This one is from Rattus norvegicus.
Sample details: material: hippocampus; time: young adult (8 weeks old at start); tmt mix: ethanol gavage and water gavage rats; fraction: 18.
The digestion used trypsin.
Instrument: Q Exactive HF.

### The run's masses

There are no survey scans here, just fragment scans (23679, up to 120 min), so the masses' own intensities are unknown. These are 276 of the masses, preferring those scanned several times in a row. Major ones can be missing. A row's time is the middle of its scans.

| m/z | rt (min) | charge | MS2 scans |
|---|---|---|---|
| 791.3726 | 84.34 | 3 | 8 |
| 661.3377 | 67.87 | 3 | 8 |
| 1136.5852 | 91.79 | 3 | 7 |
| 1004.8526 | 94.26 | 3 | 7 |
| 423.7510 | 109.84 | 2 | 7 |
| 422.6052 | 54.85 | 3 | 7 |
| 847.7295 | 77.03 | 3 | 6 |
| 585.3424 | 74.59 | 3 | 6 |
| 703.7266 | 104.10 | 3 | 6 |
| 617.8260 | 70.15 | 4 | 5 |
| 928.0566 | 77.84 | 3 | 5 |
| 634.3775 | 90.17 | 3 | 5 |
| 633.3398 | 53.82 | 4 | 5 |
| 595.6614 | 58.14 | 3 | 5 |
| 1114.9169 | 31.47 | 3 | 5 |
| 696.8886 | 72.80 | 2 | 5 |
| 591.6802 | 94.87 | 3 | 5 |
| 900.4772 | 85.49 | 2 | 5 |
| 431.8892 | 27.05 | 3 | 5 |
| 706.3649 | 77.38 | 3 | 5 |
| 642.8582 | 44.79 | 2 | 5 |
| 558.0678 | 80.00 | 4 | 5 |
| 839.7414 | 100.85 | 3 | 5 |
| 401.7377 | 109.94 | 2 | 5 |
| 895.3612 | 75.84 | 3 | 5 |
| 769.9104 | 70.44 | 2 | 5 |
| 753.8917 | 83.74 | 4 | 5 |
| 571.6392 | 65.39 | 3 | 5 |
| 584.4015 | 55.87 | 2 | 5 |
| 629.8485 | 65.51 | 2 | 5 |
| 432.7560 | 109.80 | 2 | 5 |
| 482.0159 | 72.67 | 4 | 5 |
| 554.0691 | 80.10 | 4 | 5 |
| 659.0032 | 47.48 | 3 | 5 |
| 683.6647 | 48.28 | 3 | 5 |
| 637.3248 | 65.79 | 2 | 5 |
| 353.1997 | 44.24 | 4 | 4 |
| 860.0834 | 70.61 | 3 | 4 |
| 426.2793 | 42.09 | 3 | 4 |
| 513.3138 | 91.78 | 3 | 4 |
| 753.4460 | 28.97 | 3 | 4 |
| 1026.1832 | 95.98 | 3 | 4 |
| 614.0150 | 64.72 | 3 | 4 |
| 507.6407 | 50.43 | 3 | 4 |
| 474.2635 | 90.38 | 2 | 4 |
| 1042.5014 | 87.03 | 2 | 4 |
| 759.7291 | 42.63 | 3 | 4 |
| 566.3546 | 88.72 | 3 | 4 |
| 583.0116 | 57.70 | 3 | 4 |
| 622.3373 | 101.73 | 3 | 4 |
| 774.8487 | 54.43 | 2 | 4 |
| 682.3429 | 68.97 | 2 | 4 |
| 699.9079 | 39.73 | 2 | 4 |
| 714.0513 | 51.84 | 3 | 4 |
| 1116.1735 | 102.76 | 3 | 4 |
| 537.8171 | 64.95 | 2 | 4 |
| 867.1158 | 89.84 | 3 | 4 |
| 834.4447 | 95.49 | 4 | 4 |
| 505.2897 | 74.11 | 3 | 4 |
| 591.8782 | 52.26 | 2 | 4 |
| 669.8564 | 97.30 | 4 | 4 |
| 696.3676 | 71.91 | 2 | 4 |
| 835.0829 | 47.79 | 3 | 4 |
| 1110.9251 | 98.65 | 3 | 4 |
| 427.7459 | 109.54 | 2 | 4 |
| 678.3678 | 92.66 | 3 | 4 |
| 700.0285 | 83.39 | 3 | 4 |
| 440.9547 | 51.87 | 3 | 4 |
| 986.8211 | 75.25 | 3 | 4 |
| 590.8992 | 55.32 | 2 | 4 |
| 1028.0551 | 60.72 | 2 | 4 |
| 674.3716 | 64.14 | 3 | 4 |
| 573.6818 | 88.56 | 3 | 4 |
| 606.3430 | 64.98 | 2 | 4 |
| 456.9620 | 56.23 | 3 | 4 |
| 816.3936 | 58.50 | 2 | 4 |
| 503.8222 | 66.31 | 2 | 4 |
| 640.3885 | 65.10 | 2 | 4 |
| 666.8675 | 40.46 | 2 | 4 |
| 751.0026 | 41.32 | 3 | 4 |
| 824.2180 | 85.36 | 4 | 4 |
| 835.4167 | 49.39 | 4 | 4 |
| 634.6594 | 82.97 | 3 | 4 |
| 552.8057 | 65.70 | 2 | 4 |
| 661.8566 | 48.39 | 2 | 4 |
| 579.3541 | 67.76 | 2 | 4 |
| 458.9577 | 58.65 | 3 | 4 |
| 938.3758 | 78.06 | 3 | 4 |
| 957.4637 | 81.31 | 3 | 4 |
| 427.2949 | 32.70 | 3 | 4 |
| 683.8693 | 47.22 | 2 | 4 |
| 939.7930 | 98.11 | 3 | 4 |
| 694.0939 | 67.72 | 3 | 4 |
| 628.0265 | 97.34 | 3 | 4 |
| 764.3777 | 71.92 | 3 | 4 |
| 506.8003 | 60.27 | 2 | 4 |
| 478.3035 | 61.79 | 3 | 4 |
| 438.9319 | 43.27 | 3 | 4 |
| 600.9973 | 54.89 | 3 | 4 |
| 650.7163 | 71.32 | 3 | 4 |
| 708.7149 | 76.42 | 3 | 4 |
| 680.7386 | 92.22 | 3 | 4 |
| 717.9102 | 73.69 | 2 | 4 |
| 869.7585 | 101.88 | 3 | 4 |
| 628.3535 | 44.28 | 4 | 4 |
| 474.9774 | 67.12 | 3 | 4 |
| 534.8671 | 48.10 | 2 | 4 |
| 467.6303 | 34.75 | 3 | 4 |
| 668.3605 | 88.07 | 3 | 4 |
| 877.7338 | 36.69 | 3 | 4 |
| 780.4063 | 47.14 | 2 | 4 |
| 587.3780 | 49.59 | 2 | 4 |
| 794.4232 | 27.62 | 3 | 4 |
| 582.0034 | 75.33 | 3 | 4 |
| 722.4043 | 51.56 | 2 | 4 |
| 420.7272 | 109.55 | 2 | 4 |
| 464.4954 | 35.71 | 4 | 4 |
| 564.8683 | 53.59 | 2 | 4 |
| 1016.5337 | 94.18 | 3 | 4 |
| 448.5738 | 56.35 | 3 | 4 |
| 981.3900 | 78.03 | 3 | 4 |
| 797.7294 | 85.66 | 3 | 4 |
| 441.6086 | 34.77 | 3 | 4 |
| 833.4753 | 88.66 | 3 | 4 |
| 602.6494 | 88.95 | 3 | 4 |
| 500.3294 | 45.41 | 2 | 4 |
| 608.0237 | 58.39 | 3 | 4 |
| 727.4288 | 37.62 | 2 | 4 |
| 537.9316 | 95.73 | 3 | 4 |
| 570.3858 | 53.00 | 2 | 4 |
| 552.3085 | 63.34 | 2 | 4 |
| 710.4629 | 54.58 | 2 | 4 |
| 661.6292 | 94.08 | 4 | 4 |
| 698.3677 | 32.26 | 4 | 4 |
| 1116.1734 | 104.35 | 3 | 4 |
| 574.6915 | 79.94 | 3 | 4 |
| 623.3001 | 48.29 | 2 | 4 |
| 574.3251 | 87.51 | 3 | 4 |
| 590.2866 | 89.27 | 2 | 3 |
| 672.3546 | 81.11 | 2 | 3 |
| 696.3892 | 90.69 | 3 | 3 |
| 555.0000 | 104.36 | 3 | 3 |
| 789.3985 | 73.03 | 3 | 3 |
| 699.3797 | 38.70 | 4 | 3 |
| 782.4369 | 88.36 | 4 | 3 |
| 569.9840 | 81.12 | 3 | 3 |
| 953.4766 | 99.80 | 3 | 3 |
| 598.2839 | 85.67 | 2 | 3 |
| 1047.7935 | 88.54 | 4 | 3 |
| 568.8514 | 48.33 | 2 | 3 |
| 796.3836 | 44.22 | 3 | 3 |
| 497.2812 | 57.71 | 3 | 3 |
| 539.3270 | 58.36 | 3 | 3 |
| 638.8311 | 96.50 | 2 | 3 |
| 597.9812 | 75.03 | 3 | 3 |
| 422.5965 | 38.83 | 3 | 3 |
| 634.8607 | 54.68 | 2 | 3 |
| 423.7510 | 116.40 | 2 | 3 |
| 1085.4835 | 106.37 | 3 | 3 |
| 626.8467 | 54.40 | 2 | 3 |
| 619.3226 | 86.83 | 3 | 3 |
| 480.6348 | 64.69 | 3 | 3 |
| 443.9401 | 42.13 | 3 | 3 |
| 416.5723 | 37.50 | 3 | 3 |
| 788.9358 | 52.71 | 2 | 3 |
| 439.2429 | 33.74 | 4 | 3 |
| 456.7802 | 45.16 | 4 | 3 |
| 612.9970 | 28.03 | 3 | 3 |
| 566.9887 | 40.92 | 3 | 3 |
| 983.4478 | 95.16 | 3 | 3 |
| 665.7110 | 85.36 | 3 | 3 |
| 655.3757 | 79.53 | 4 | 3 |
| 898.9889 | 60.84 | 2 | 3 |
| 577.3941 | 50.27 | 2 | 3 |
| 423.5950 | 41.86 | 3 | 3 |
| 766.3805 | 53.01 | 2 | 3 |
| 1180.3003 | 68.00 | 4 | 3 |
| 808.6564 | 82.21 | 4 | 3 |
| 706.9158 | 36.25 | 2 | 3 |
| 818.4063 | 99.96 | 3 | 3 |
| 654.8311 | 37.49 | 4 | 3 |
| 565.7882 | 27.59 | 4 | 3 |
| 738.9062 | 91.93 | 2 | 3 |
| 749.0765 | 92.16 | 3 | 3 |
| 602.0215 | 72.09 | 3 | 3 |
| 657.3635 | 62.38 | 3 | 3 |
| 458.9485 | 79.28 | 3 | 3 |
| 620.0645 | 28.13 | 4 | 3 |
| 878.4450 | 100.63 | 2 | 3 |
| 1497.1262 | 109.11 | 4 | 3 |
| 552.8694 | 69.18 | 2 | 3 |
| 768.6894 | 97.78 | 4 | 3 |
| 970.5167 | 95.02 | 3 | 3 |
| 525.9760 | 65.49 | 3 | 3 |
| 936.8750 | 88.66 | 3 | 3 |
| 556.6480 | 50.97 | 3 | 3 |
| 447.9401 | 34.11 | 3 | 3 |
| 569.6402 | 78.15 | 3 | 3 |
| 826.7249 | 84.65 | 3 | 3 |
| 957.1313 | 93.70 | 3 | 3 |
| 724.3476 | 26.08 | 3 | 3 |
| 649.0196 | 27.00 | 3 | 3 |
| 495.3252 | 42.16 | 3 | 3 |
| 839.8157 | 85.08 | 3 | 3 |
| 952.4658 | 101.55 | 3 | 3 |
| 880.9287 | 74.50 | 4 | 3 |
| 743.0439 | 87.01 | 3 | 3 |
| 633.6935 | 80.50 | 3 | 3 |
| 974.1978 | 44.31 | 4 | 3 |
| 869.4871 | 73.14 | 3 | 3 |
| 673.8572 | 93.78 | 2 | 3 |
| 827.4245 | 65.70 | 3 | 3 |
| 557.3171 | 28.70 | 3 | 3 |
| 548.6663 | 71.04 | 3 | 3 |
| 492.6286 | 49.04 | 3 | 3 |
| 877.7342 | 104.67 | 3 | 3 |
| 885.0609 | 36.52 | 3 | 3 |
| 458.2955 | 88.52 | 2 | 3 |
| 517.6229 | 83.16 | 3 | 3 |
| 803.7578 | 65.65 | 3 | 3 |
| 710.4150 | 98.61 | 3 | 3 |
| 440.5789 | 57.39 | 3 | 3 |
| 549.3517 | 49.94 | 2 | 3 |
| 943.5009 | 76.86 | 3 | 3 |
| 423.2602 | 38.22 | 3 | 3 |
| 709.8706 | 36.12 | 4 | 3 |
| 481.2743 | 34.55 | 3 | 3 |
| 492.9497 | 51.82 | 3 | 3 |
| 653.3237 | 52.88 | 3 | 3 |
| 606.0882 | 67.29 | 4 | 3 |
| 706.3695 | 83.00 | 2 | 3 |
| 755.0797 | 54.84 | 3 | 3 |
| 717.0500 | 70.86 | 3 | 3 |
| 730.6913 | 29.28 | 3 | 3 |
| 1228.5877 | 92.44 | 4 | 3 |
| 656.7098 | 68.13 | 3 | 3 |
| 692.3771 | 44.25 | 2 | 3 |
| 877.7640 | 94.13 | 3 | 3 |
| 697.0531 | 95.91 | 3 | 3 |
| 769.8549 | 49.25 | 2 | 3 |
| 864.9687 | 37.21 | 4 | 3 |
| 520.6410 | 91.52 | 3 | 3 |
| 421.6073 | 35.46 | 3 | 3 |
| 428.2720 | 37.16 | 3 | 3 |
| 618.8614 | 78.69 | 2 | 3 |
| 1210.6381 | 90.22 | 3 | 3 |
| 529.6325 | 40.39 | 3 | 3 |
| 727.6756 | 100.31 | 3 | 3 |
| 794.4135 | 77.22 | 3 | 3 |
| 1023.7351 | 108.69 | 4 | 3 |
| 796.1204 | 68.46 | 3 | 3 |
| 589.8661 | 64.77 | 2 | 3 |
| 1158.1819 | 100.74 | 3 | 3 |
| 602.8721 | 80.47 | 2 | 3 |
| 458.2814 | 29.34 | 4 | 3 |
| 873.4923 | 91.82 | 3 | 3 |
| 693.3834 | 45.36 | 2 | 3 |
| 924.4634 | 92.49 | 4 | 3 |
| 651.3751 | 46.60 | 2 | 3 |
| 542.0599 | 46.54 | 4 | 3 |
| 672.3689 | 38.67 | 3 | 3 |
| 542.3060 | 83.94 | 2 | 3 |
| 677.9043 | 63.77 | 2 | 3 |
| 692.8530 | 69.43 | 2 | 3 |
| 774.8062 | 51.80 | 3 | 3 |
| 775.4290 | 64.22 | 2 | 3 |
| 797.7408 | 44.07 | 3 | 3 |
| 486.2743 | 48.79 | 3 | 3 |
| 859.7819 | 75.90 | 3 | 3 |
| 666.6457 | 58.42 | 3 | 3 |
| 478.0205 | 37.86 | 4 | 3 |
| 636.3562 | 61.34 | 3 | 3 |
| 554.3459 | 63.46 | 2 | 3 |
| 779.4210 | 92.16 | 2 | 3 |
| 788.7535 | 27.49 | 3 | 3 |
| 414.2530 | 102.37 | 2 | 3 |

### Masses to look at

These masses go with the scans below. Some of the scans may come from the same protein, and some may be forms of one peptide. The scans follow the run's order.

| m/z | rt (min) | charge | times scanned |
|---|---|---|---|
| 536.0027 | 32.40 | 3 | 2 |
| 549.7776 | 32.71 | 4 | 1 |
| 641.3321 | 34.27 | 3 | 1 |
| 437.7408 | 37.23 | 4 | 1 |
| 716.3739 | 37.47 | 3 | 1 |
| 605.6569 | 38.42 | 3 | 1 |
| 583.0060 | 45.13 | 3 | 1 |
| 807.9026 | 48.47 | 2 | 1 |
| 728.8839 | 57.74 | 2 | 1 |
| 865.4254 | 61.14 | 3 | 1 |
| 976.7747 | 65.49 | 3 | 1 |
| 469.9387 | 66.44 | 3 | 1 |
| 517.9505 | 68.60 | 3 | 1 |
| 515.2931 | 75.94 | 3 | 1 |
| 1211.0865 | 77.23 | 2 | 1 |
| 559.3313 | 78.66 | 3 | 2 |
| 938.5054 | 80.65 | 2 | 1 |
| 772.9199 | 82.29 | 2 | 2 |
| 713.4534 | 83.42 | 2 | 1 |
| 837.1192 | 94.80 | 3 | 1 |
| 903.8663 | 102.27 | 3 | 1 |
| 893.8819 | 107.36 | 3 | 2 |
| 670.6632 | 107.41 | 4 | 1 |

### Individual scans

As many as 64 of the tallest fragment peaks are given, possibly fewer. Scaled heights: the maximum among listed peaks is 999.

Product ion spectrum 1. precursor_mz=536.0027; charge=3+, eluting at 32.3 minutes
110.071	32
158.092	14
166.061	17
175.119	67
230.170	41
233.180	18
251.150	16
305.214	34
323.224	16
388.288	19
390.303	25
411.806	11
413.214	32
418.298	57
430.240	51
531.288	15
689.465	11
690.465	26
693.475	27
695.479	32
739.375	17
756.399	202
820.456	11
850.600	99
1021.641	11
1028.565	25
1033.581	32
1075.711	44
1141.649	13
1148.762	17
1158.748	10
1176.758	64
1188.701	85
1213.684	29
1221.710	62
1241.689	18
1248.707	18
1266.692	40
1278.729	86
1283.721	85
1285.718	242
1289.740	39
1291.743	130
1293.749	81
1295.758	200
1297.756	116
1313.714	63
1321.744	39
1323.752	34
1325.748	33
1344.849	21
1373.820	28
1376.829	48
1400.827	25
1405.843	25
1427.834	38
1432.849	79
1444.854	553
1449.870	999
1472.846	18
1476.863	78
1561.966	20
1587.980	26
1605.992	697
Peptide matches:
* [+304.2071]-IK[+304.2071]PQTPASR [99%]
Source protein: Peroxiredoxin-like 2A (Prxl2a, Q6AXX6)
Identified fragments: 158.092 -> y1-NH3; 175.119 -> y1; 305.214 -> tag ion; 390.303 -> a1; 413.214 -> y4-NH3; 418.298 -> b1; 430.240 -> y4; 531.288 -> y5; 739.375 -> y7-NH3; 756.399 -> y7; 850.600 -> b2; 1075.711 -> b4; 1148.762 -> a5; 1158.748 -> b5-H2O; 1176.758 -> b5; 1188.701 -> y8; 1344.849 -> b7; 1605.992 -> p

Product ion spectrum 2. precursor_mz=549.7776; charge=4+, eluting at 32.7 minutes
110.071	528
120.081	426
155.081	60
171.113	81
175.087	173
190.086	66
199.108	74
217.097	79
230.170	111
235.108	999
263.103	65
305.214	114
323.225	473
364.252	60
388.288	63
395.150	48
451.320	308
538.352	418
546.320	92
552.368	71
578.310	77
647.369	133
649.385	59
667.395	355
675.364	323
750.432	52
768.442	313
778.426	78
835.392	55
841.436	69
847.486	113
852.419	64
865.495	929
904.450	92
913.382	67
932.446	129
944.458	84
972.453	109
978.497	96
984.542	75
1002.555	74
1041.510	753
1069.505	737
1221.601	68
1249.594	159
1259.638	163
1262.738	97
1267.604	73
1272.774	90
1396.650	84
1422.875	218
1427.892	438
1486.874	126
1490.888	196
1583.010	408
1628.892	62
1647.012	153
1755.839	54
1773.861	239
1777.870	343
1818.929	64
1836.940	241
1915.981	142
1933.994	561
Peptide matches:
* [+304.2071]-DFPGSEPC[+57.0215]HPTESK[+304.2071] [99%]
Source protein: Septin-4 (Septin4, A0A096MJN4)
Identified fragments: 110.071 -> imm. H; 120.081 -> imm. F; 305.214 -> tag ion; 395.150 -> int PC[+57.0215]H; 451.320 -> y1; 538.352 -> y2; 649.385 -> y3-H2O; 667.395 -> y3; 750.432 -> y4-H2O; 768.442 -> y4; 847.486 -> y5-H2O; 865.495 -> y5; 984.542 -> y6-H2O; 1002.555 -> y6; 1259.638 -> y8

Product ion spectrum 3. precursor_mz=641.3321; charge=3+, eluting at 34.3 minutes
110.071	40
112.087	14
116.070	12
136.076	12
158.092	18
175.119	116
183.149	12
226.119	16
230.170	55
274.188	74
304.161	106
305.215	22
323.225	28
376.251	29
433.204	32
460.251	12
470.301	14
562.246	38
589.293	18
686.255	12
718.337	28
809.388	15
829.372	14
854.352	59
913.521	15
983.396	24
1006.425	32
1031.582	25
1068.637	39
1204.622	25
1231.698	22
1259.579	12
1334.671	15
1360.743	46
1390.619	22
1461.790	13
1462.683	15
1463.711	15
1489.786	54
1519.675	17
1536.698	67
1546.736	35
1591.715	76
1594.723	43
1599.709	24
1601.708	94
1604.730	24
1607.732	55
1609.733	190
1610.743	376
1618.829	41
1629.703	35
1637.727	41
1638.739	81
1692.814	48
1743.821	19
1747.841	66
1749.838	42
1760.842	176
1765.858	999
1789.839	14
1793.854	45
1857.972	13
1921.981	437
Peptide matches:
* [+304.2071]-AMK[+304.2071]EYEEEER [99%]
Source protein: Hsp90 co-chaperone Cdc37 (Cdc37, Q63692)
Identified fragments: 112.087 -> imm. R-NH3; 136.076 -> imm. Y; 158.092 -> y1-NH3; 175.119 -> y1; 304.161 -> y2; 305.215 -> tag ion; 376.251 -> b1; 433.204 -> y3; 470.301 -> b3 2+; 562.246 -> y4; 854.352 -> y6; 983.396 -> y7; 1068.637 -> b4; 1231.698 -> b5; 1360.743 -> b6; 1461.790 -> a7; 1489.786 -> b7; 1546.736 -> y9; 1618.829 -> b8; 1921.981 -> p

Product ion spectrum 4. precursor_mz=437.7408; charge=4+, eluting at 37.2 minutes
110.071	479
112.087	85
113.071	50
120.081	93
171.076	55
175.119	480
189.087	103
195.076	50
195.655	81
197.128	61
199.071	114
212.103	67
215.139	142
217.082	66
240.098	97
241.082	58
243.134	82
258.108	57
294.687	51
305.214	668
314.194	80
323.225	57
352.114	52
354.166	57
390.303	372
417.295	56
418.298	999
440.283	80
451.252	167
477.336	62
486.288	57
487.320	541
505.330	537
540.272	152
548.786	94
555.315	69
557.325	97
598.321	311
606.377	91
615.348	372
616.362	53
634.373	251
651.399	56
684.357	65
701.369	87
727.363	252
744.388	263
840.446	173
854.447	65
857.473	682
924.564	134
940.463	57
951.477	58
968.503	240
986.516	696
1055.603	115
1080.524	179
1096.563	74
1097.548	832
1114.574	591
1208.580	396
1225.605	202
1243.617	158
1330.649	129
Peptide matches:
* [+304.2071]-LSEQELEFHRR [99%]
Source protein: MICOS complex subunit Mic60 (Immt, Q3KR86)
Identified fragments: 110.071 -> imm. H; 112.087 -> imm. R-NH3; 120.081 -> imm. F; 175.119 -> y1; 189.087 -> int SE-CO; 199.071 -> int SE-H2O; 215.139 -> int EL-CO; 217.082 -> int SE; 240.098 -> int EQ-H2O; 243.134 -> int EL; 258.108 -> int EQ; 305.214 -> tag ion; 314.194 -> y2-NH3; 390.303 -> a1; 418.298 -> b1; 451.252 -> y3-NH3; 477.336 -> a2; 487.320 -> b2-H2O; 505.330 -> b2; 548.786 -> y8-H2O 2+; 598.321 -> y4-NH3; 606.377 -> a3; 615.348 -> y4; 616.362 -> b3-H2O; 634.373 -> b3; 727.363 -> y5-NH3; 744.388 -> y5; 840.446 -> y6-NH3; 857.473 -> y6; 968.503 -> y7-H2O; 986.516 -> y7; 1096.563 -> y8-H2O; 1097.548 -> y8-NH3; 1114.574 -> y8; 1225.605 -> y9-H2O; 1243.617 -> y9; 1330.649 -> y10

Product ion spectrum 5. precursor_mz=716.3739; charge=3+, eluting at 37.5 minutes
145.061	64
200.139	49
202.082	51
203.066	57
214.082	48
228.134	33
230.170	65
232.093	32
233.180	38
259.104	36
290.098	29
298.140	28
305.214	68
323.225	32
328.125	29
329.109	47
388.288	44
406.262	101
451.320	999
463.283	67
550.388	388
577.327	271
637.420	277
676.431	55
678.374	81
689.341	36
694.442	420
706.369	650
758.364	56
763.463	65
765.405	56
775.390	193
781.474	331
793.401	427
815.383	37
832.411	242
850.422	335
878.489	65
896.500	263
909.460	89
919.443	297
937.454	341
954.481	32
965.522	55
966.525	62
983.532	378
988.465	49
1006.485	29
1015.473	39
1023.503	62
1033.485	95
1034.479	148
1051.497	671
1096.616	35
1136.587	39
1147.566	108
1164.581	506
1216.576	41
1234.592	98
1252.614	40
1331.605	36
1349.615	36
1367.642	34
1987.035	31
Peptide matches:
* [+304.2071]-TGNESGSNLSDSGSVK[+304.2071] [99%]
Source protein: CAP-Gly domain-containing linker protein 2 (Clip2, O55156)
Identified fragments: 145.061 -> int SG; 200.139 -> int NL-CO; 202.082 -> int SN; 203.066 -> int SD; 214.082 -> int SGS-H2O; 228.134 -> int NL; 232.093 -> int SGS; 259.104 -> int GSN; 290.098 -> int SDS; 305.214 -> tag ion; 406.262 -> b1; 451.320 -> y1; 463.283 -> b2; 550.388 -> y2; 577.327 -> b3; 637.420 -> y3; 676.431 -> y4-H2O; 678.374 -> a4; 689.341 -> b4-NH3; 694.442 -> y4; 706.369 -> b4; 763.463 -> y5-H2O; 765.405 -> a5; 775.390 -> b5-H2O; 781.474 -> y5; 793.401 -> b5; 832.411 -> b6-H2O; 850.422 -> b6; 878.489 -> y6-H2O; 896.500 -> y6; 909.460 -> a7; 919.443 -> b7-H2O; 937.454 -> b7; 965.522 -> y7-H2O; 966.525 -> y7-H2O isotope; 983.532 -> y7; 1023.503 -> a8; 1033.485 -> b8-H2O; 1034.479 -> b8-NH3; 1051.497 -> b8; 1096.616 -> y8; 1136.587 -> a9; 1164.581 -> b9; 1234.592 -> b10-NH3; 1349.615 -> b11-NH3

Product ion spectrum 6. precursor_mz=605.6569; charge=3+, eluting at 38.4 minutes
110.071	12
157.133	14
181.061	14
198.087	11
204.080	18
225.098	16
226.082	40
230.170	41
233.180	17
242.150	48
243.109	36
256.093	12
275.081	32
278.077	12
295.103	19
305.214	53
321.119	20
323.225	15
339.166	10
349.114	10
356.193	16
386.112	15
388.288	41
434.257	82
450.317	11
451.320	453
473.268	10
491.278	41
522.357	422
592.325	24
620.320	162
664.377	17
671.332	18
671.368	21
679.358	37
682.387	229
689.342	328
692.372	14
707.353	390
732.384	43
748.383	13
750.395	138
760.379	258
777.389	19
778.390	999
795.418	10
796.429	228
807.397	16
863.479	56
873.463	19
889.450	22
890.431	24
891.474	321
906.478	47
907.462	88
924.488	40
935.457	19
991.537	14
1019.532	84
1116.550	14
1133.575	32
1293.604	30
Peptide matches:
* [+304.2071]-EGESALQNC[+57.0215]AK[+304.2071] [99%]
Source protein: NADH dehydrogenase [ubiquinone] 1 beta subcomplex subunit 10 (Ndufb10, A6HCX0)
Identified fragments: 242.150 -> int LQ; 243.109 -> int QN; 275.081 -> int NC[+57.0215]; 305.214 -> tag ion; 356.193 -> int LQN; 434.257 -> b1; 451.320 -> y1; 473.268 -> b2-H2O; 491.278 -> b2; 522.357 -> y2; 592.325 -> a3; 620.320 -> b3; 664.377 -> y3-H2O; 679.358 -> a4; 682.387 -> y3; 689.342 -> b4-H2O; 707.353 -> b4; 750.395 -> a5; 760.379 -> b5-H2O; 778.390 -> b5; 796.429 -> y4; 863.479 -> a6; 873.463 -> b6-H2O; 891.474 -> b6; 907.462 -> y5-NH3; 924.488 -> y5; 991.537 -> a7; 1019.532 -> b7; 1116.550 -> b8-NH3; 1133.575 -> b8; 1293.604 -> b9

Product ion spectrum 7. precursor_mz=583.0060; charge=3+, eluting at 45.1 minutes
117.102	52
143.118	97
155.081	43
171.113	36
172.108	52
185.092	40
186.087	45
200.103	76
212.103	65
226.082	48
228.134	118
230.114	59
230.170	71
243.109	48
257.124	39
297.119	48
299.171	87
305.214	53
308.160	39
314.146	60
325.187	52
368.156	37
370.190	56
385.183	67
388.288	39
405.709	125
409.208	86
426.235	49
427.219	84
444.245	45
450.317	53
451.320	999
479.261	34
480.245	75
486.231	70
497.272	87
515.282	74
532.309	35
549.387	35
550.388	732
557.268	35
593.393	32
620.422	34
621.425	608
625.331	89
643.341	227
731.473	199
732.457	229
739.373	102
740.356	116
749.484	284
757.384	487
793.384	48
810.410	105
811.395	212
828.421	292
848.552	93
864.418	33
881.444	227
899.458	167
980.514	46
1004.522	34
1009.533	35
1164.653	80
Peptide matches:
* QTITAQNAAVQAVK[+304.2071] [99%]
Source protein: MICOS complex subunit Mic60 (Immt, Q3KR86)
Identified fragments: 143.118 -> int AV-CO; 171.113 -> int AV; 172.108 -> int AQ-CO; 186.087 -> int NA; 200.103 -> int AQ; 212.103 -> b2-H2O; 228.134 -> int VQ; 230.114 -> b2; 243.109 -> int QN; 257.124 -> int NAA; 299.171 -> int AVQ; 305.214 -> tag ion; 314.146 -> int AQN; 325.187 -> b3-H2O; 385.183 -> int AQNA; 426.235 -> b4-H2O; 427.219 -> b4-NH3; 444.245 -> b4; 451.320 -> y1; 497.272 -> b5-H2O; 515.282 -> b5; 550.388 -> y2; 621.425 -> y3; 625.331 -> b6-H2O; 643.341 -> b6; 731.473 -> y4-H2O; 732.457 -> y4-NH3; 739.373 -> b7-H2O; 740.356 -> b7-NH3; 749.484 -> y4; 757.384 -> b7; 810.410 -> b8-H2O; 811.395 -> b8-NH3; 828.421 -> b8; 848.552 -> y5; 881.444 -> b9-H2O; 899.458 -> b9; 980.514 -> b10-H2O

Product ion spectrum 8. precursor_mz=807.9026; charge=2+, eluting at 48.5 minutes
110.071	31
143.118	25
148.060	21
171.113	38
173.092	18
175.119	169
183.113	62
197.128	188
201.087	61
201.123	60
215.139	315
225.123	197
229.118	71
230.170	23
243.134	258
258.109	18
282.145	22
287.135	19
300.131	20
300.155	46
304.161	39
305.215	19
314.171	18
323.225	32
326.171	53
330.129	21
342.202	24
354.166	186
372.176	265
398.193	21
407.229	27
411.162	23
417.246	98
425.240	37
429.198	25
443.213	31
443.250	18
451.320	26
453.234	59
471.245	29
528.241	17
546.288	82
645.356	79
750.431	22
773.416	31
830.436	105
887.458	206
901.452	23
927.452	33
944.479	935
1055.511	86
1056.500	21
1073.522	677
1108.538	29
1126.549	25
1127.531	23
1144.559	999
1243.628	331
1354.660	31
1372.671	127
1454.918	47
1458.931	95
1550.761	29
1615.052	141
Peptide matches:
* ELEVAEGGGQVELER [99%]
Source protein: Hsp90 co-chaperone Cdc37 (Cdc37, Q63692)
Identified fragments: 143.118 -> int VA-CO; 171.113 -> int VA; 173.092 -> int AE-CO; 175.119 -> y1; 201.087 -> int AE; 201.123 -> int EV-CO; 215.139 -> a2; 225.123 -> b2-H2O; 229.118 -> int EV; 243.134 -> b2; 258.109 -> int AEG; 282.145 -> int EVA-H2O; 287.135 -> y2-NH3; 300.131 -> int GGGQ; 300.155 -> int EVA; 304.161 -> y2; 342.202 -> int LEV; 354.166 -> b3-H2O; 372.176 -> b3; 417.246 -> y3; 429.198 -> int EVAE; 443.250 -> a4; 453.234 -> b4-H2O; 471.245 -> b4; 546.288 -> y4; 645.356 -> y5; 773.416 -> y6; 830.436 -> y7; 887.458 -> y8; 927.452 -> y9-NH3; 944.479 -> y9; 1055.511 -> y10-H2O; 1056.500 -> y10-NH3; 1073.522 -> y10; 1126.549 -> y11-H2O; 1127.531 -> y11-NH3; 1144.559 -> y11; 1243.628 -> y12; 1354.660 -> y13-H2O; 1372.671 -> y13

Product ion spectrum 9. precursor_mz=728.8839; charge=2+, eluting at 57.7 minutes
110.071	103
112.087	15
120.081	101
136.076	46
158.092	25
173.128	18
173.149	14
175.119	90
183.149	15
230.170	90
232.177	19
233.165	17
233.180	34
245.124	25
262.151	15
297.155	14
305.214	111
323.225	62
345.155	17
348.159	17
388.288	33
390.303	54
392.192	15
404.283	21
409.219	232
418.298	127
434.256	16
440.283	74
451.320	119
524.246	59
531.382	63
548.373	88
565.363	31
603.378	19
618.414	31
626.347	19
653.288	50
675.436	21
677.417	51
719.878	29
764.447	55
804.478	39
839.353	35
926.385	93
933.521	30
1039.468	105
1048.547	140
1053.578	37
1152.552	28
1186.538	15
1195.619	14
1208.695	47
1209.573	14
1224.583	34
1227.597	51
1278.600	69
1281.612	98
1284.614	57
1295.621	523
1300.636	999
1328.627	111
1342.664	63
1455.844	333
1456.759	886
Peptide matches:
* [+304.2071]-LISGEEDFSR [99%]
Source protein: DCN1-like protein 5 (Dcun1d5, Q5PPL2)
Identified fragments: 112.087 -> imm. R-NH3; 120.081 -> imm. F; 158.092 -> y1-NH3; 175.119 -> y1; 245.124 -> y2-NH3; 262.151 -> y2; 305.214 -> tag ion; 390.303 -> a1; 392.192 -> y3-NH3; 409.219 -> y3; 418.298 -> b1; 524.246 -> y4; 531.382 -> b2; 618.414 -> b3; 653.288 -> y5; 675.436 -> b4; 719.878 -> p-H2O 2+; 804.478 -> b5; 839.353 -> y7; 926.385 -> y8; 933.521 -> b6; 1039.468 -> y9; 1048.547 -> b7; 1195.619 -> b8; 1456.759 -> p

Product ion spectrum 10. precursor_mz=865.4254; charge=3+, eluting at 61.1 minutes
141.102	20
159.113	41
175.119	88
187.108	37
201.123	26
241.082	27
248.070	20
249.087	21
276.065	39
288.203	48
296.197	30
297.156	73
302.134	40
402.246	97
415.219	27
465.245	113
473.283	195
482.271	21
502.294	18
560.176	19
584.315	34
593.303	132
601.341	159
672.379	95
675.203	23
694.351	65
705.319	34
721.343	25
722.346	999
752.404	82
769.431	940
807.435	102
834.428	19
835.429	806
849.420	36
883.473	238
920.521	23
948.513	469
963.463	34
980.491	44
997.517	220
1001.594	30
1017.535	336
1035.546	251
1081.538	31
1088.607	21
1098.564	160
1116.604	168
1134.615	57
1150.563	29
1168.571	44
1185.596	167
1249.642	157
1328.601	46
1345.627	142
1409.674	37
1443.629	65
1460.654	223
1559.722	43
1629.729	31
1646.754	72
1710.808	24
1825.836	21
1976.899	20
Peptide matches:
* [+304.2071]-C[+57.0215]QEILSVDC[+57.0215]STNNPAQANLR [99%]
Source protein: Clusterin (Clu, P05371)
Identified fragments: 159.113 -> int SV-CO; 175.119 -> y1; 187.108 -> int SV; 201.123 -> int LS; 248.070 -> int C[+57.0215]S; 276.065 -> int DC[+57.0215]; 288.203 -> y2; 297.156 -> int PAQ; 302.134 -> int SVD; 402.246 -> y3; 415.219 -> int LSVD; 465.245 -> b1; 473.283 -> y4; 584.315 -> y5-NH3; 593.303 -> b2; 601.341 -> y5; 672.379 -> y6; 694.351 -> a3; 705.319 -> b3-NH3; 722.346 -> b3; 752.404 -> y7-NH3; 769.431 -> y7; 807.435 -> a4; 835.429 -> b4; 883.473 -> y8; 920.521 -> a5; 948.513 -> b5; 980.491 -> y9-NH3; 997.517 -> y9; 1017.535 -> b6-H2O; 1035.546 -> b6; 1081.538 -> y10-NH3; 1098.564 -> y10; 1116.604 -> b7-H2O; 1134.615 -> b7; 1168.571 -> y11-NH3; 1185.596 -> y11; 1249.642 -> b8; 1328.601 -> y12-NH3; 1345.627 -> y12; 1409.674 -> b9; 1443.629 -> y13-NH3; 1460.654 -> y13; 1559.722 -> y14; 1629.729 -> y15-NH3; 1646.754 -> y15; 1825.836 -> b13; 1976.899 -> b15-NH3

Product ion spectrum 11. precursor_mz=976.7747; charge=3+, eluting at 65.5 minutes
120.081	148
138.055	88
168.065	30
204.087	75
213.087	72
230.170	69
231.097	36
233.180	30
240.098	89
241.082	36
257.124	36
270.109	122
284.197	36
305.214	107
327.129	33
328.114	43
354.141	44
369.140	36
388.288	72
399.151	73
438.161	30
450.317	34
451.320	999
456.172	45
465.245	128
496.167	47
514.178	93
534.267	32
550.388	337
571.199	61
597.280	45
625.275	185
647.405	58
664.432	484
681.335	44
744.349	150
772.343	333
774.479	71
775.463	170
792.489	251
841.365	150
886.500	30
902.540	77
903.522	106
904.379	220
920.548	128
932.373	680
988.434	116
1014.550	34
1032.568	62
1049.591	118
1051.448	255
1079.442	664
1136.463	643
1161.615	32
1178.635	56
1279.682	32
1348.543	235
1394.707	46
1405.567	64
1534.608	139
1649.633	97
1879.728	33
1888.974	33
Peptide matches:
* [+304.2071]-C[+57.0215]C[+57.0215]FC[+57.0215]FGPDGEDTEEQQNVK[+304.2071] [99%]
Source protein: Serine incorporator 5 (Serinc5, Q63175)
Identified fragments: 120.081 -> imm. F; 213.087 -> int PD; 231.097 -> int TE; 257.124 -> int QQ; 270.109 -> int GPD; 305.214 -> tag ion; 327.129 -> int GPDG; 399.151 -> int PDGE; 451.320 -> y1; 465.245 -> b1; 514.178 -> int PDGED; 550.388 -> y2; 597.280 -> a2; 625.275 -> b2; 647.405 -> y3-NH3; 664.432 -> y3; 744.349 -> a3; 772.343 -> b3; 774.479 -> y4-H2O; 775.463 -> y4-NH3; 792.489 -> y4; 903.522 -> y5-NH3; 904.379 -> a4; 920.548 -> y5; 932.373 -> b4; 1032.568 -> y6-NH3; 1049.591 -> y6; 1051.448 -> a5; 1079.442 -> b5; 1136.463 -> b6; 1161.615 -> y7-NH3; 1178.635 -> y7; 1279.682 -> y8; 1348.543 -> b8; 1394.707 -> y9; 1405.567 -> b9; 1534.608 -> b10; 1649.633 -> b11; 1879.728 -> b13

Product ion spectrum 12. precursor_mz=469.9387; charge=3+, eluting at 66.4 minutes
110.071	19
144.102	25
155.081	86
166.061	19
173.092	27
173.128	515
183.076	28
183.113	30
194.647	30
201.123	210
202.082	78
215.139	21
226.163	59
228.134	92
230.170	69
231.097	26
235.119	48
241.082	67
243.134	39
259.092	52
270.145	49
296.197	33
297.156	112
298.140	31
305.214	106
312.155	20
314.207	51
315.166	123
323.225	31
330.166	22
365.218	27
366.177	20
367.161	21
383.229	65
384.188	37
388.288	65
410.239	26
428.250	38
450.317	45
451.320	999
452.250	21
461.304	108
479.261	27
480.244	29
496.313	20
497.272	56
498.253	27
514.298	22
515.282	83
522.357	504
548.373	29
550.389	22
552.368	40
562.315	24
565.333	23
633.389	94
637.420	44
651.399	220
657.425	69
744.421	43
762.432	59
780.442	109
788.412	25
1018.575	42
Peptide matches:
* SLLNSLEEAK[+304.2071] [99%]
Source protein: Clusterin (Clu, P05371)
Identified fragments: 173.128 -> a2; 183.113 -> b2-H2O; 201.123 -> b2; 202.082 -> int NS; 215.139 -> int LE-CO; 226.163 -> y1 2+; 228.134 -> int LN; 231.097 -> int EE-CO; 241.082 -> int EE-H2O; 243.134 -> int LE; 259.092 -> int EE; 296.197 -> b3-H2O; 297.156 -> int LNS-H2O; 305.214 -> tag ion; 312.155 -> int SLE-H2O; 314.207 -> b3; 315.166 -> int LNS; 330.166 -> int SLE; 410.239 -> b4-H2O; 428.250 -> b4; 451.320 -> y1; 497.272 -> b5-H2O; 498.253 -> b5-NH3; 515.282 -> b5; 522.357 -> y2; 633.389 -> y3-H2O; 651.399 -> y3; 762.432 -> y4-H2O; 780.442 -> y4

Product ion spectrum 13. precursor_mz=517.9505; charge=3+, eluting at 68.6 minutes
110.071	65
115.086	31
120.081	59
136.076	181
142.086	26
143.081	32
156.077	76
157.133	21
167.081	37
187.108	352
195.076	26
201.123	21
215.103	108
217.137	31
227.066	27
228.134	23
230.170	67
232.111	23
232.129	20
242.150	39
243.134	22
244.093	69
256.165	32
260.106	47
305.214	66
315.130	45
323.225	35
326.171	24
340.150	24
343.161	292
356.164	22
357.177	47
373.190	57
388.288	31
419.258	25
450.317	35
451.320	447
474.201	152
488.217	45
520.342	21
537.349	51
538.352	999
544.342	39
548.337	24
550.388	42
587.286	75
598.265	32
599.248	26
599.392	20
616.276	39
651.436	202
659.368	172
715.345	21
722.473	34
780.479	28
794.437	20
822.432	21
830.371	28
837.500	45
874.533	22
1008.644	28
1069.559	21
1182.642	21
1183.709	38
Peptide matches:
* DVQMLQDAISK[+304.2071] [99%]
Source protein: Hsp90 co-chaperone Cdc37 (Cdc37, Q63692)
Identified fragments: 187.108 -> a2; 201.123 -> int IS; 215.103 -> b2; 228.134 -> int VQ; 232.111 -> int QM-CO; 242.150 -> int LQ; 244.093 -> int QD; 260.106 -> int QM; 305.214 -> tag ion; 315.130 -> int QDA; 343.161 -> b3; 357.177 -> int LQD; 373.190 -> int QML; 419.258 -> y5 2+; 451.320 -> y1; 474.201 -> b4; 488.217 -> int MLQD; 520.342 -> y2-H2O; 538.352 -> y2; 587.286 -> b5; 651.436 -> y3; 715.345 -> b6; 722.473 -> y4; 830.371 -> b7; 837.500 -> y5

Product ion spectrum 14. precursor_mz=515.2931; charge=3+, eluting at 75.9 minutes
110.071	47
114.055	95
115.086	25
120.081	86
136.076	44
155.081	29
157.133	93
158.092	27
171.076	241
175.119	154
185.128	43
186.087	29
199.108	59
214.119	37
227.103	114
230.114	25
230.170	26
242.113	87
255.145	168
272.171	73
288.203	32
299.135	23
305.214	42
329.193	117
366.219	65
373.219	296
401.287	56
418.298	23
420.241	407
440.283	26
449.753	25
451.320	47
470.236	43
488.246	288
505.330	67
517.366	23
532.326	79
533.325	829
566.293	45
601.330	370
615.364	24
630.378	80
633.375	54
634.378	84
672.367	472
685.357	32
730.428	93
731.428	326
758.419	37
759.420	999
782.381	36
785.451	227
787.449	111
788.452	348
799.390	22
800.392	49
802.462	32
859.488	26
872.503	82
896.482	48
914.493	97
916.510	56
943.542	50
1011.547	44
Peptide matches:
* [+304.2071]-DLPELALDTPR [99%]
Source protein: Programmed cell death protein 4 (Pdcd4, Q9JID1)
Identified fragments: 157.133 -> int LA-CO; 158.092 -> y1-NH3; 175.119 -> y1; 185.128 -> int LA; 199.108 -> int TP; 227.103 -> int PE; 255.145 -> y2-NH3; 272.171 -> y2; 305.214 -> tag ion; 373.219 -> y3; 420.241 -> b1; 470.236 -> y4-H2O; 488.246 -> y4; 505.330 -> a2; 533.325 -> b2; 601.330 -> y5; 630.378 -> b3; 672.367 -> y6; 731.428 -> a4; 759.420 -> b4; 785.451 -> y7; 872.503 -> b5; 896.482 -> y8-H2O; 914.493 -> y8; 943.542 -> b6; 1011.547 -> y9

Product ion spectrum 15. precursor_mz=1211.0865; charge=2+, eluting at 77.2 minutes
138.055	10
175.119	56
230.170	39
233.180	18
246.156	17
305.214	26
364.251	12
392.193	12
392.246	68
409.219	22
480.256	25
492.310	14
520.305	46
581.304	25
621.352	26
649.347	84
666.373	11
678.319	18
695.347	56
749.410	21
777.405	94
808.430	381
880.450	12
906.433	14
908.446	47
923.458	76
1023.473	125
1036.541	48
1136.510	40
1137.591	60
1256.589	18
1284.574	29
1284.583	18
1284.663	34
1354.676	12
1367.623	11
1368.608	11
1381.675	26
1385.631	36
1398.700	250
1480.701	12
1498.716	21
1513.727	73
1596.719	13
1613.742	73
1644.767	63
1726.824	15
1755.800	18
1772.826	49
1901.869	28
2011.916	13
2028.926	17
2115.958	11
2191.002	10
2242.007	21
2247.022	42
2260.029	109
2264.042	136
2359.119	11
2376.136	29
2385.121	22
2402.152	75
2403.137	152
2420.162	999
Peptide matches:
* [+304.2071]-SQEQMDNFTLDINTAYAR [99%]
Source protein: MICOS complex subunit Mic60 (Immt, Q3KR86)
Identified fragments: 175.119 -> y1; 246.156 -> y2; 305.214 -> tag ion; 364.251 -> a1; 392.193 -> y3-NH3; 392.246 -> b1; 409.219 -> y3; 480.256 -> y4; 492.310 -> a2; 520.305 -> b2; 581.304 -> y5; 621.352 -> a3; 649.347 -> b3; 678.319 -> y6-NH3; 695.347 -> y6; 749.410 -> a4; 777.405 -> b4; 808.430 -> y7; 880.450 -> a5; 906.433 -> y8-NH3; 908.446 -> b5; 923.458 -> y8; 1023.473 -> b6; 1036.541 -> y9; 1137.591 -> y10; 1256.589 -> a8; 1284.583 -> b8; 1284.663 -> y11; 1367.623 -> b9-H2O; 1368.608 -> b9-NH3; 1381.675 -> y12-NH3; 1385.631 -> b9; 1398.700 -> y12; 1480.701 -> b10-H2O; 1498.716 -> b10; 1513.727 -> y13; 1596.719 -> b11-NH3; 1613.742 -> b11; 1644.767 -> y14; 1726.824 -> b12; 1755.800 -> y15-NH3; 1772.826 -> y15; 1901.869 -> y16; 2011.916 -> y17-H2O

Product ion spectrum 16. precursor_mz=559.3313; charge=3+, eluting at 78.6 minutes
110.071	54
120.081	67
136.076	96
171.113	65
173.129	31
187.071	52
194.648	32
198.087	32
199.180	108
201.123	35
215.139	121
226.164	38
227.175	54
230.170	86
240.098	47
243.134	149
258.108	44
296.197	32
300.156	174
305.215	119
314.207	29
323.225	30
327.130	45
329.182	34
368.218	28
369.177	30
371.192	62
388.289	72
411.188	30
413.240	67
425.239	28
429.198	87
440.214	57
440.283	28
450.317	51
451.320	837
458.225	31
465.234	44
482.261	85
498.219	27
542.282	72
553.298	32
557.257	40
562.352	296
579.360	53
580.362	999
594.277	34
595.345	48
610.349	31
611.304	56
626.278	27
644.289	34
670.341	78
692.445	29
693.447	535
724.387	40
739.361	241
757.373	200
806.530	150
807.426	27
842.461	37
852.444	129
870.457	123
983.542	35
Peptide matches:
* IGELEQSLLLEK[+304.2071] [99%]
Source protein: CAP-Gly domain-containing linker protein 2 (Clip2, O55156)
Identified fragments: 171.113 -> b2; 173.129 -> int SL-CO; 187.071 -> int GE; 199.180 -> int LL-CO; 201.123 -> int SL; 215.139 -> int EL-CO; 226.164 -> y1 2+; 227.175 -> int LL; 240.098 -> int EQ-H2O; 243.134 -> int EL; 258.108 -> int EQ; 296.197 -> int SLL-H2O; 300.156 -> b3; 305.215 -> tag ion; 314.207 -> int SLL; 329.182 -> int QSL; 371.192 -> int LEQ; 413.240 -> b4; 429.198 -> int GELE; 451.320 -> y1; 458.225 -> int LEQS; 542.282 -> b5; 562.352 -> y2-H2O; 580.362 -> y2; 670.341 -> b6; 693.447 -> y3; 739.361 -> b7-H2O; 757.373 -> b7; 806.530 -> y4; 842.461 -> a8; 852.444 -> b8-H2O; 870.457 -> b8; 983.542 -> b9

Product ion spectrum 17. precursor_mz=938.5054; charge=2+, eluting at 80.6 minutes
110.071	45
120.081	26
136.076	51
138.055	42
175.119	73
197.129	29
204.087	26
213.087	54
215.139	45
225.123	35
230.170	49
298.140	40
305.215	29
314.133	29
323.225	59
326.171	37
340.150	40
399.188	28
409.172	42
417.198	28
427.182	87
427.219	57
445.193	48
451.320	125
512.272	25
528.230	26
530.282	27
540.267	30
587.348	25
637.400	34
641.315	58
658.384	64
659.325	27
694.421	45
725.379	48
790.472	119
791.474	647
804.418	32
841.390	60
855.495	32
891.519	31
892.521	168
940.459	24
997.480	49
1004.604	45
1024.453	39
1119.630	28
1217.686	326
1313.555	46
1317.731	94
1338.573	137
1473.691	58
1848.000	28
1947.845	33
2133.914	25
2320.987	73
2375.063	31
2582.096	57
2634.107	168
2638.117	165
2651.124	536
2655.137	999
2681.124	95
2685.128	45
Peptide matches:
* ELDSITPDITPGWK[+304.2071] [99%]
Source protein: MICOS complex subunit Mic60 (Immt, Q3KR86)
Identified fragments: 215.139 -> a2; 225.123 -> b2-H2O; 305.215 -> tag ion; 314.133 -> int TPD; 326.171 -> int PDI; 340.150 -> b3-H2O; 417.198 -> a4; 427.182 -> b4-H2O; 427.219 -> int ITPD; 445.193 -> b4; 451.320 -> y1; 540.267 -> b5-H2O; 637.400 -> y2; 641.315 -> b6-H2O; 659.325 -> b6; 694.421 -> y3; 791.474 -> y4; 892.521 -> y5; 1217.686 -> y8

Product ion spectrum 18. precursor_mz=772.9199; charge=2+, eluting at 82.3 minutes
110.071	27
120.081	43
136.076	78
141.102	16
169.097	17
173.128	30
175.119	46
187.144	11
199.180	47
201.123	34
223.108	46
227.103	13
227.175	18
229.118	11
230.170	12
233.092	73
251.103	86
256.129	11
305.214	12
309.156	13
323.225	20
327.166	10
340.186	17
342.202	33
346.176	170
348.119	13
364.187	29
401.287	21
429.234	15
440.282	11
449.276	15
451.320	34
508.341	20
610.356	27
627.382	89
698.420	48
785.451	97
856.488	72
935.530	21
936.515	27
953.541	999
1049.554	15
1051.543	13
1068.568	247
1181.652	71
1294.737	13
Peptide matches:
* YSLIDPASAPELLR [99%]
Source protein: CAP-Gly domain-containing linker protein 2 (Clip2, O55156)
Identified fragments: 136.076 -> imm. Y; 141.102 -> int PA-CO; 169.097 -> int PA; 173.128 -> int SL-CO; 175.119 -> y1; 199.180 -> int LI-CO; 201.123 -> int SL; 223.108 -> a2; 227.103 -> int PE; 227.175 -> int LI; 229.118 -> int ID; 233.092 -> b2-H2O; 251.103 -> b2; 256.129 -> int PAS; 327.166 -> int PASA; 340.186 -> int PEL; 342.202 -> int LID; 346.176 -> b3-H2O; 364.187 -> b3; 401.287 -> y3; 429.234 -> int SLID; 610.356 -> y5-NH3; 627.382 -> y5; 698.420 -> y6; 785.451 -> y7; 856.488 -> y8; 935.530 -> y9-H2O; 936.515 -> y9-NH3; 953.541 -> y9; 1051.543 -> y10-NH3; 1068.568 -> y10; 1181.652 -> y11; 1294.737 -> y12

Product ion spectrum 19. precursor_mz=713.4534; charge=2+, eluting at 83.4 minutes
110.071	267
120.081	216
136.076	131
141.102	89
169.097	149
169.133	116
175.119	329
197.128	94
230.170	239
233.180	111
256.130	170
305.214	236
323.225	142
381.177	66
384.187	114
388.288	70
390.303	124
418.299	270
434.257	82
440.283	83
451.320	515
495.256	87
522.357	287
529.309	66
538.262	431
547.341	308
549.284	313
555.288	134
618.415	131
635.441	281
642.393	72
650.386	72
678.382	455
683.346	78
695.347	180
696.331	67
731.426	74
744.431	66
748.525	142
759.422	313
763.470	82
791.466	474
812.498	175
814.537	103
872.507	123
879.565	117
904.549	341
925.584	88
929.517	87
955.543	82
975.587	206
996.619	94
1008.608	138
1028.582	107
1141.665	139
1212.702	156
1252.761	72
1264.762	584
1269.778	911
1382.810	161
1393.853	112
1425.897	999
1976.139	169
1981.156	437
Peptide matches:
* [+304.2071]-LEMILAK[+304.2071] [95%]
* [+304.2071]-IEMLLAK[+304.2071] [5%]
Source protein: Cytoplasmic linker associated protein 2 (Clasp2, A0A8I5ZKF9)
Identified fragments under the best match: 305.214 -> tag ion; 390.303 -> a1; 418.299 -> b1; 440.283 -> y5 2+; 451.320 -> y1; 522.357 -> y2; 547.341 -> b2; 618.415 -> y3-NH3; 635.441 -> y3; 650.386 -> a3; 678.382 -> b3; 748.525 -> y4; 763.470 -> a4; 791.466 -> b4; 879.565 -> y5; 904.549 -> b5; 975.587 -> b6; 1008.608 -> y6; 1425.897 -> p

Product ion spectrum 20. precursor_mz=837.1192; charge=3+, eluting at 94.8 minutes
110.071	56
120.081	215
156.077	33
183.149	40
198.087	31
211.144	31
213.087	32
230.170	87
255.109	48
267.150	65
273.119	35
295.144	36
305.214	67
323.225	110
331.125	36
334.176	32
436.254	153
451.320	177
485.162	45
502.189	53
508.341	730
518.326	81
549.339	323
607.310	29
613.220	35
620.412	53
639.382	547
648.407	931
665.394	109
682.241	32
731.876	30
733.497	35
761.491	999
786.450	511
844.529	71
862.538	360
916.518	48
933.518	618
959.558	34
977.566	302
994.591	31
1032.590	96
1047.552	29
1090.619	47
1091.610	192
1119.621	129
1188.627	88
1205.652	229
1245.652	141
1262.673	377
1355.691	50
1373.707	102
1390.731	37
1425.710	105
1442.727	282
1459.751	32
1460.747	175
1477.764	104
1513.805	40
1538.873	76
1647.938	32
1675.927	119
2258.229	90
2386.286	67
Peptide matches:
* [+304.2071]-MLVITDNNGQSVFFMGK[+304.2071] [99%]
Source protein: Serine protease inhibitor A3K (Serpina3k, P05545)
Identified fragments: 120.081 -> imm. F; 255.109 -> int GQS-H2O; 267.150 -> int FF-CO; 273.119 -> int GQS; 295.144 -> int FF; 305.214 -> tag ion; 331.125 -> int TDN; 334.176 -> int SVF; 436.254 -> b1; 451.320 -> y1; 508.341 -> y2; 549.339 -> b2; 620.412 -> a3; 639.382 -> y3; 648.407 -> b3; 733.497 -> a4; 761.491 -> b4; 786.450 -> y4; 844.529 -> b5-H2O; 862.538 -> b5; 933.518 -> y5; 959.558 -> b6-H2O; 977.566 -> b6; 1032.590 -> y6; 1091.610 -> b7; 1119.621 -> y7; 1188.627 -> b8-NH3; 1205.652 -> b8; 1245.652 -> b9-NH3; 1262.673 -> b9; 1373.707 -> b10-NH3; 1390.731 -> b10; 1459.751 -> b11-H2O; 1460.747 -> b11-NH3; 1477.764 -> b11

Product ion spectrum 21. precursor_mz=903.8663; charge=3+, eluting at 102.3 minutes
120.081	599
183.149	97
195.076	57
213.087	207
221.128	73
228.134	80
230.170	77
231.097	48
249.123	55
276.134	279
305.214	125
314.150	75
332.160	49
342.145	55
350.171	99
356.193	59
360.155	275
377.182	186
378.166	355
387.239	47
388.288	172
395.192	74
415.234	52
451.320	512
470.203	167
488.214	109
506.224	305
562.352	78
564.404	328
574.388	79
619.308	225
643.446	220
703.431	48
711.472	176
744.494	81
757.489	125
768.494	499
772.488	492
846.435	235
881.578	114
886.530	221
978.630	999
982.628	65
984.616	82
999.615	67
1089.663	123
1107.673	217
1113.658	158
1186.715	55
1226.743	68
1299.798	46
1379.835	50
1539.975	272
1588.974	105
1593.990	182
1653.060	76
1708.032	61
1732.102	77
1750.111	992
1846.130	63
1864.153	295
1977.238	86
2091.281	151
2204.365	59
Peptide matches:
* [+42.0106]-STFQINLNPLK[+304.2071]EPLGFIK[+304.2071] [99%]
Source protein: Synaptophysin-like protein, isoform CRA_b (Sypl, A6HB72)
Identified fragments: 120.081 -> imm. F; 213.087 -> b2-H2O; 221.128 -> int TF-CO; 228.134 -> int IN; 231.097 -> b2; 249.123 -> int TF; 276.134 -> int FQ; 305.214 -> tag ion; 350.171 -> a3; 356.193 -> int QIN; 360.155 -> b3-H2O; 377.182 -> int TFQ; 378.166 -> b3; 415.234 -> int PLGF; 451.320 -> y1; 488.214 -> b4-H2O; 506.224 -> b4; 562.352 -> int K[+304.2071]E; 564.404 -> y2; 619.308 -> b5; 643.446 -> int PLK[+304.2071]; 711.472 -> y3; 757.489 -> int NPLK[+304.2071]; 768.494 -> y4; 772.488 -> int PLK[+304.2071]E; 846.435 -> b7; 881.578 -> y5; 978.630 -> y6; 982.628 -> int PLK[+304.2071]EPL; 1089.663 -> y7-H2O; 1107.673 -> y7; 1539.975 -> y8; 1653.060 -> y9; 1732.102 -> y10-H2O; 1750.111 -> y10; 1846.130 -> y11-H2O; 1864.153 -> y11; 1977.238 -> y12; 2091.281 -> y13; 2204.365 -> y14

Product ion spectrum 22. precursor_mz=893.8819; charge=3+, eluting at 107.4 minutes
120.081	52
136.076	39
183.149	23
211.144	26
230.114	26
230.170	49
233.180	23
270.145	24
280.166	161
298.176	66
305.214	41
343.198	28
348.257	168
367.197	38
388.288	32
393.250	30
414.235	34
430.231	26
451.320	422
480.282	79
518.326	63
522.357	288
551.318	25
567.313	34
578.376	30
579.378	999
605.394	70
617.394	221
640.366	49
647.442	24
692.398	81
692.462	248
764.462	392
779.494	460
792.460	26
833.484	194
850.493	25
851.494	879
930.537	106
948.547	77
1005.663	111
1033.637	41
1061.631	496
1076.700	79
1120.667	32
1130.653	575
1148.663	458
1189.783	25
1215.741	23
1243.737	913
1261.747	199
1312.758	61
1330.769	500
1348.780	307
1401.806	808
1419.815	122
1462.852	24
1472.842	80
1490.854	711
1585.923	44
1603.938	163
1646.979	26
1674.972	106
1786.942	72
Peptide matches:
* [+304.2071]-NVVFSPLSISAALAILSLGAK[+304.2071] [99%]
Source protein: Serine protease inhibitor A3K (Serpina3k, P05545)
Identified fragments: 120.081 -> imm. F; 183.149 -> int PL-CO; 211.144 -> int PL; 230.114 -> int SAA; 280.166 -> int SPL-H2O; 298.176 -> int SPL; 305.214 -> tag ion; 343.198 -> int ISAA; 451.320 -> y1; 518.326 -> b2; 522.357 -> y2; 579.378 -> y3; 617.394 -> b3; 692.462 -> y4; 764.462 -> b4; 779.494 -> y5; 833.484 -> b5-H2O; 851.494 -> b5; 930.537 -> b6-H2O; 948.547 -> b6; 1005.663 -> y7; 1033.637 -> a7; 1061.631 -> b7; 1076.700 -> y8; 1120.667 -> a8; 1130.653 -> b8-H2O; 1148.663 -> b8; 1189.783 -> y9; 1243.737 -> b9-H2O; 1261.747 -> b9; 1330.769 -> b10-H2O; 1348.780 -> b10; 1401.806 -> b11-H2O; 1419.815 -> b11; 1462.852 -> a12; 1472.842 -> b12-H2O; 1490.854 -> b12; 1585.923 -> b13-H2O; 1603.938 -> b13; 1646.979 -> a14; 1674.972 -> b14

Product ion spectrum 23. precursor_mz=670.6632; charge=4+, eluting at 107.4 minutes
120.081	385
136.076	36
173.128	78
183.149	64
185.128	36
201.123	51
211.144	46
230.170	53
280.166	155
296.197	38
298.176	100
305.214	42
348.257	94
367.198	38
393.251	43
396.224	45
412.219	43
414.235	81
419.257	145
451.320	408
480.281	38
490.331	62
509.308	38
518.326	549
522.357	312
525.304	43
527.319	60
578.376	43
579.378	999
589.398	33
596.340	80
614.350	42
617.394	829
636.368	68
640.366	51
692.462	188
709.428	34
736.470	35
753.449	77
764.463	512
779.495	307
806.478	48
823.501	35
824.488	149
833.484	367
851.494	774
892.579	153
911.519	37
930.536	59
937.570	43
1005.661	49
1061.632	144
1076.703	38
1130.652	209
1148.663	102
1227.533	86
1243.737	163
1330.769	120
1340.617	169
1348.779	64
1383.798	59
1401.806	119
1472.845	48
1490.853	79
Same neutral mass as scan 22, in a different charge state and at about the same time. Shared peaks include that scan's b12, y1, y2, y3, y4, y5, y7 and y8.
Peptide matches:
* [+304.2071]-NVVFSPLSISAALAILSLGAK[+304.2071] [99%]
Source protein: Serine protease inhibitor A3K (Serpina3k, P05545)
Identified fragments: 120.081 -> imm. F; 173.128 -> int LS-CO; 183.149 -> int PL-CO; 185.128 -> int AL; 201.123 -> int LS; 211.144 -> int PL; 280.166 -> int SPL-H2O; 298.176 -> int SPL; 305.214 -> tag ion; 419.257 -> b1; 451.320 -> y1; 490.331 -> a2; 518.326 -> b2; 522.357 -> y2; 579.378 -> y3; 589.398 -> a3; 617.394 -> b3; 692.462 -> y4; 736.470 -> a4; 764.463 -> b4; 779.495 -> y5; 823.501 -> a5; 833.484 -> b5-H2O; 851.494 -> b5; 892.579 -> y6; 930.536 -> b6-H2O; 1005.661 -> y7; 1061.632 -> b7; 1076.703 -> y8; 1130.652 -> b8-H2O; 1148.663 -> b8; 1243.737 -> b9-H2O; 1330.769 -> b10-H2O; 1348.779 -> b10; 1401.806 -> b11-H2O; 1472.845 -> b12-H2O; 1490.853 -> b12

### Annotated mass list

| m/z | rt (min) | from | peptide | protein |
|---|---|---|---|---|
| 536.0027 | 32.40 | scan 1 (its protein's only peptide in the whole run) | [+304.2071]-IK[+304.2071]PQTPASR | Prxl2a (rests on one peptide) |
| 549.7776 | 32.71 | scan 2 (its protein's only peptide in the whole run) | [+304.2071]-DFPGSEPC[+57.0215]HPTESK[+304.2071] | Septin4 (rests on one peptide) |
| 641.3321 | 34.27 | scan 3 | [+304.2071]-AMK[+304.2071]EYEEEER | Cdc37 |
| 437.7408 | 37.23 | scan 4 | [+304.2071]-LSEQELEFHRR | Immt |
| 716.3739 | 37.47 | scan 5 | [+304.2071]-TGNESGSNLSDSGSVK[+304.2071] | Clip2 |
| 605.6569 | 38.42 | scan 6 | [+304.2071]-EGESALQNC[+57.0215]AK[+304.2071] | Ndufb10 |
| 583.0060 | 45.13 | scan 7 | QTITAQNAAVQAVK[+304.2071] | Immt |
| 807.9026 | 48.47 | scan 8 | ELEVAEGGGQVELER | Cdc37 |
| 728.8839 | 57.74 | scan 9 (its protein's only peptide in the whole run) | [+304.2071]-LISGEEDFSR | Dcun1d5 (rests on one peptide) |
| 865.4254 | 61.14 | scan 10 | [+304.2071]-C[+57.0215]QEILSVDC[+57.0215]STNNPAQANLR | Clu |
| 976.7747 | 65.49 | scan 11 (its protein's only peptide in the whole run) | [+304.2071]-C[+57.0215]C[+57.0215]FC[+57.0215]FGPDGEDTEEQQNVK[+304.2071] | Serinc5 (rests on one peptide) |
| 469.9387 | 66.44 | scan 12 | SLLNSLEEAK[+304.2071] | Clu |
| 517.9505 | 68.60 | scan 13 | DVQMLQDAISK[+304.2071] | Cdc37 |
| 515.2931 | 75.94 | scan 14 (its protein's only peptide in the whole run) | [+304.2071]-DLPELALDTPR | Pdcd4 (rests on one peptide) |
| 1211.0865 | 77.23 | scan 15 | [+304.2071]-SQEQMDNFTLDINTAYAR | Immt |
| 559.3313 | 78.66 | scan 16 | IGELEQSLLLEK[+304.2071] | Clip2 |
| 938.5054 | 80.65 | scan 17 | ELDSITPDITPGWK[+304.2071] | Immt |
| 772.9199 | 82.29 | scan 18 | YSLIDPASAPELLR | Clip2 |
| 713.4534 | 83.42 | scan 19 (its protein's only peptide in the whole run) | [+304.2071]-LEMILAK[+304.2071] | Clasp2 (rests on one peptide) |
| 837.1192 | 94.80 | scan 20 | [+304.2071]-MLVITDNNGQSVFFMGK[+304.2071] | Serpina3k |
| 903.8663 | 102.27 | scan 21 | [+42.0106]-STFQINLNPLK[+304.2071]EPLGFIK[+304.2071] | Sypl |
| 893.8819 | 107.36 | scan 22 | [+304.2071]-NVVFSPLSISAALAILSLGAK[+304.2071] | Serpina3k |
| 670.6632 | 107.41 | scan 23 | [+304.2071]-NVVFSPLSISAALAILSLGAK[+304.2071] | Serpina3k |

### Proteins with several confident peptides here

- Scans 3, 8 and 13: 3 peptides of Hsp90 co-chaperone Cdc37 (Cdc37, Q63692). These scans cover residues 70-84, 275-284 and 314-324 of its 379 residues.
- Scans 4, 7, 15 and 17: 4 peptides of MICOS complex subunit Mic60 (Immt, Q3KR86). These scans cover residues 189-202, 324-337 and 469-497 of its 609 residues.
- Scans 5, 16 and 18: 3 peptides of CAP-Gly domain-containing linker protein 2 (Clip2, O55156). These scans cover residues 199-214, 471-482 and 972-985 of its 1046 residues.
- Scans 10 and 12: 2 peptides of Clusterin (Clu, P05371). These scans cover residues 68-77 and 304-323 of its 447 residues.
- Scans 20, 22 and 23: 2 peptides of Serine protease inhibitor A3K (Serpina3k, P05545). These scans cover residues 68-88 and 395-411 of its 416 residues.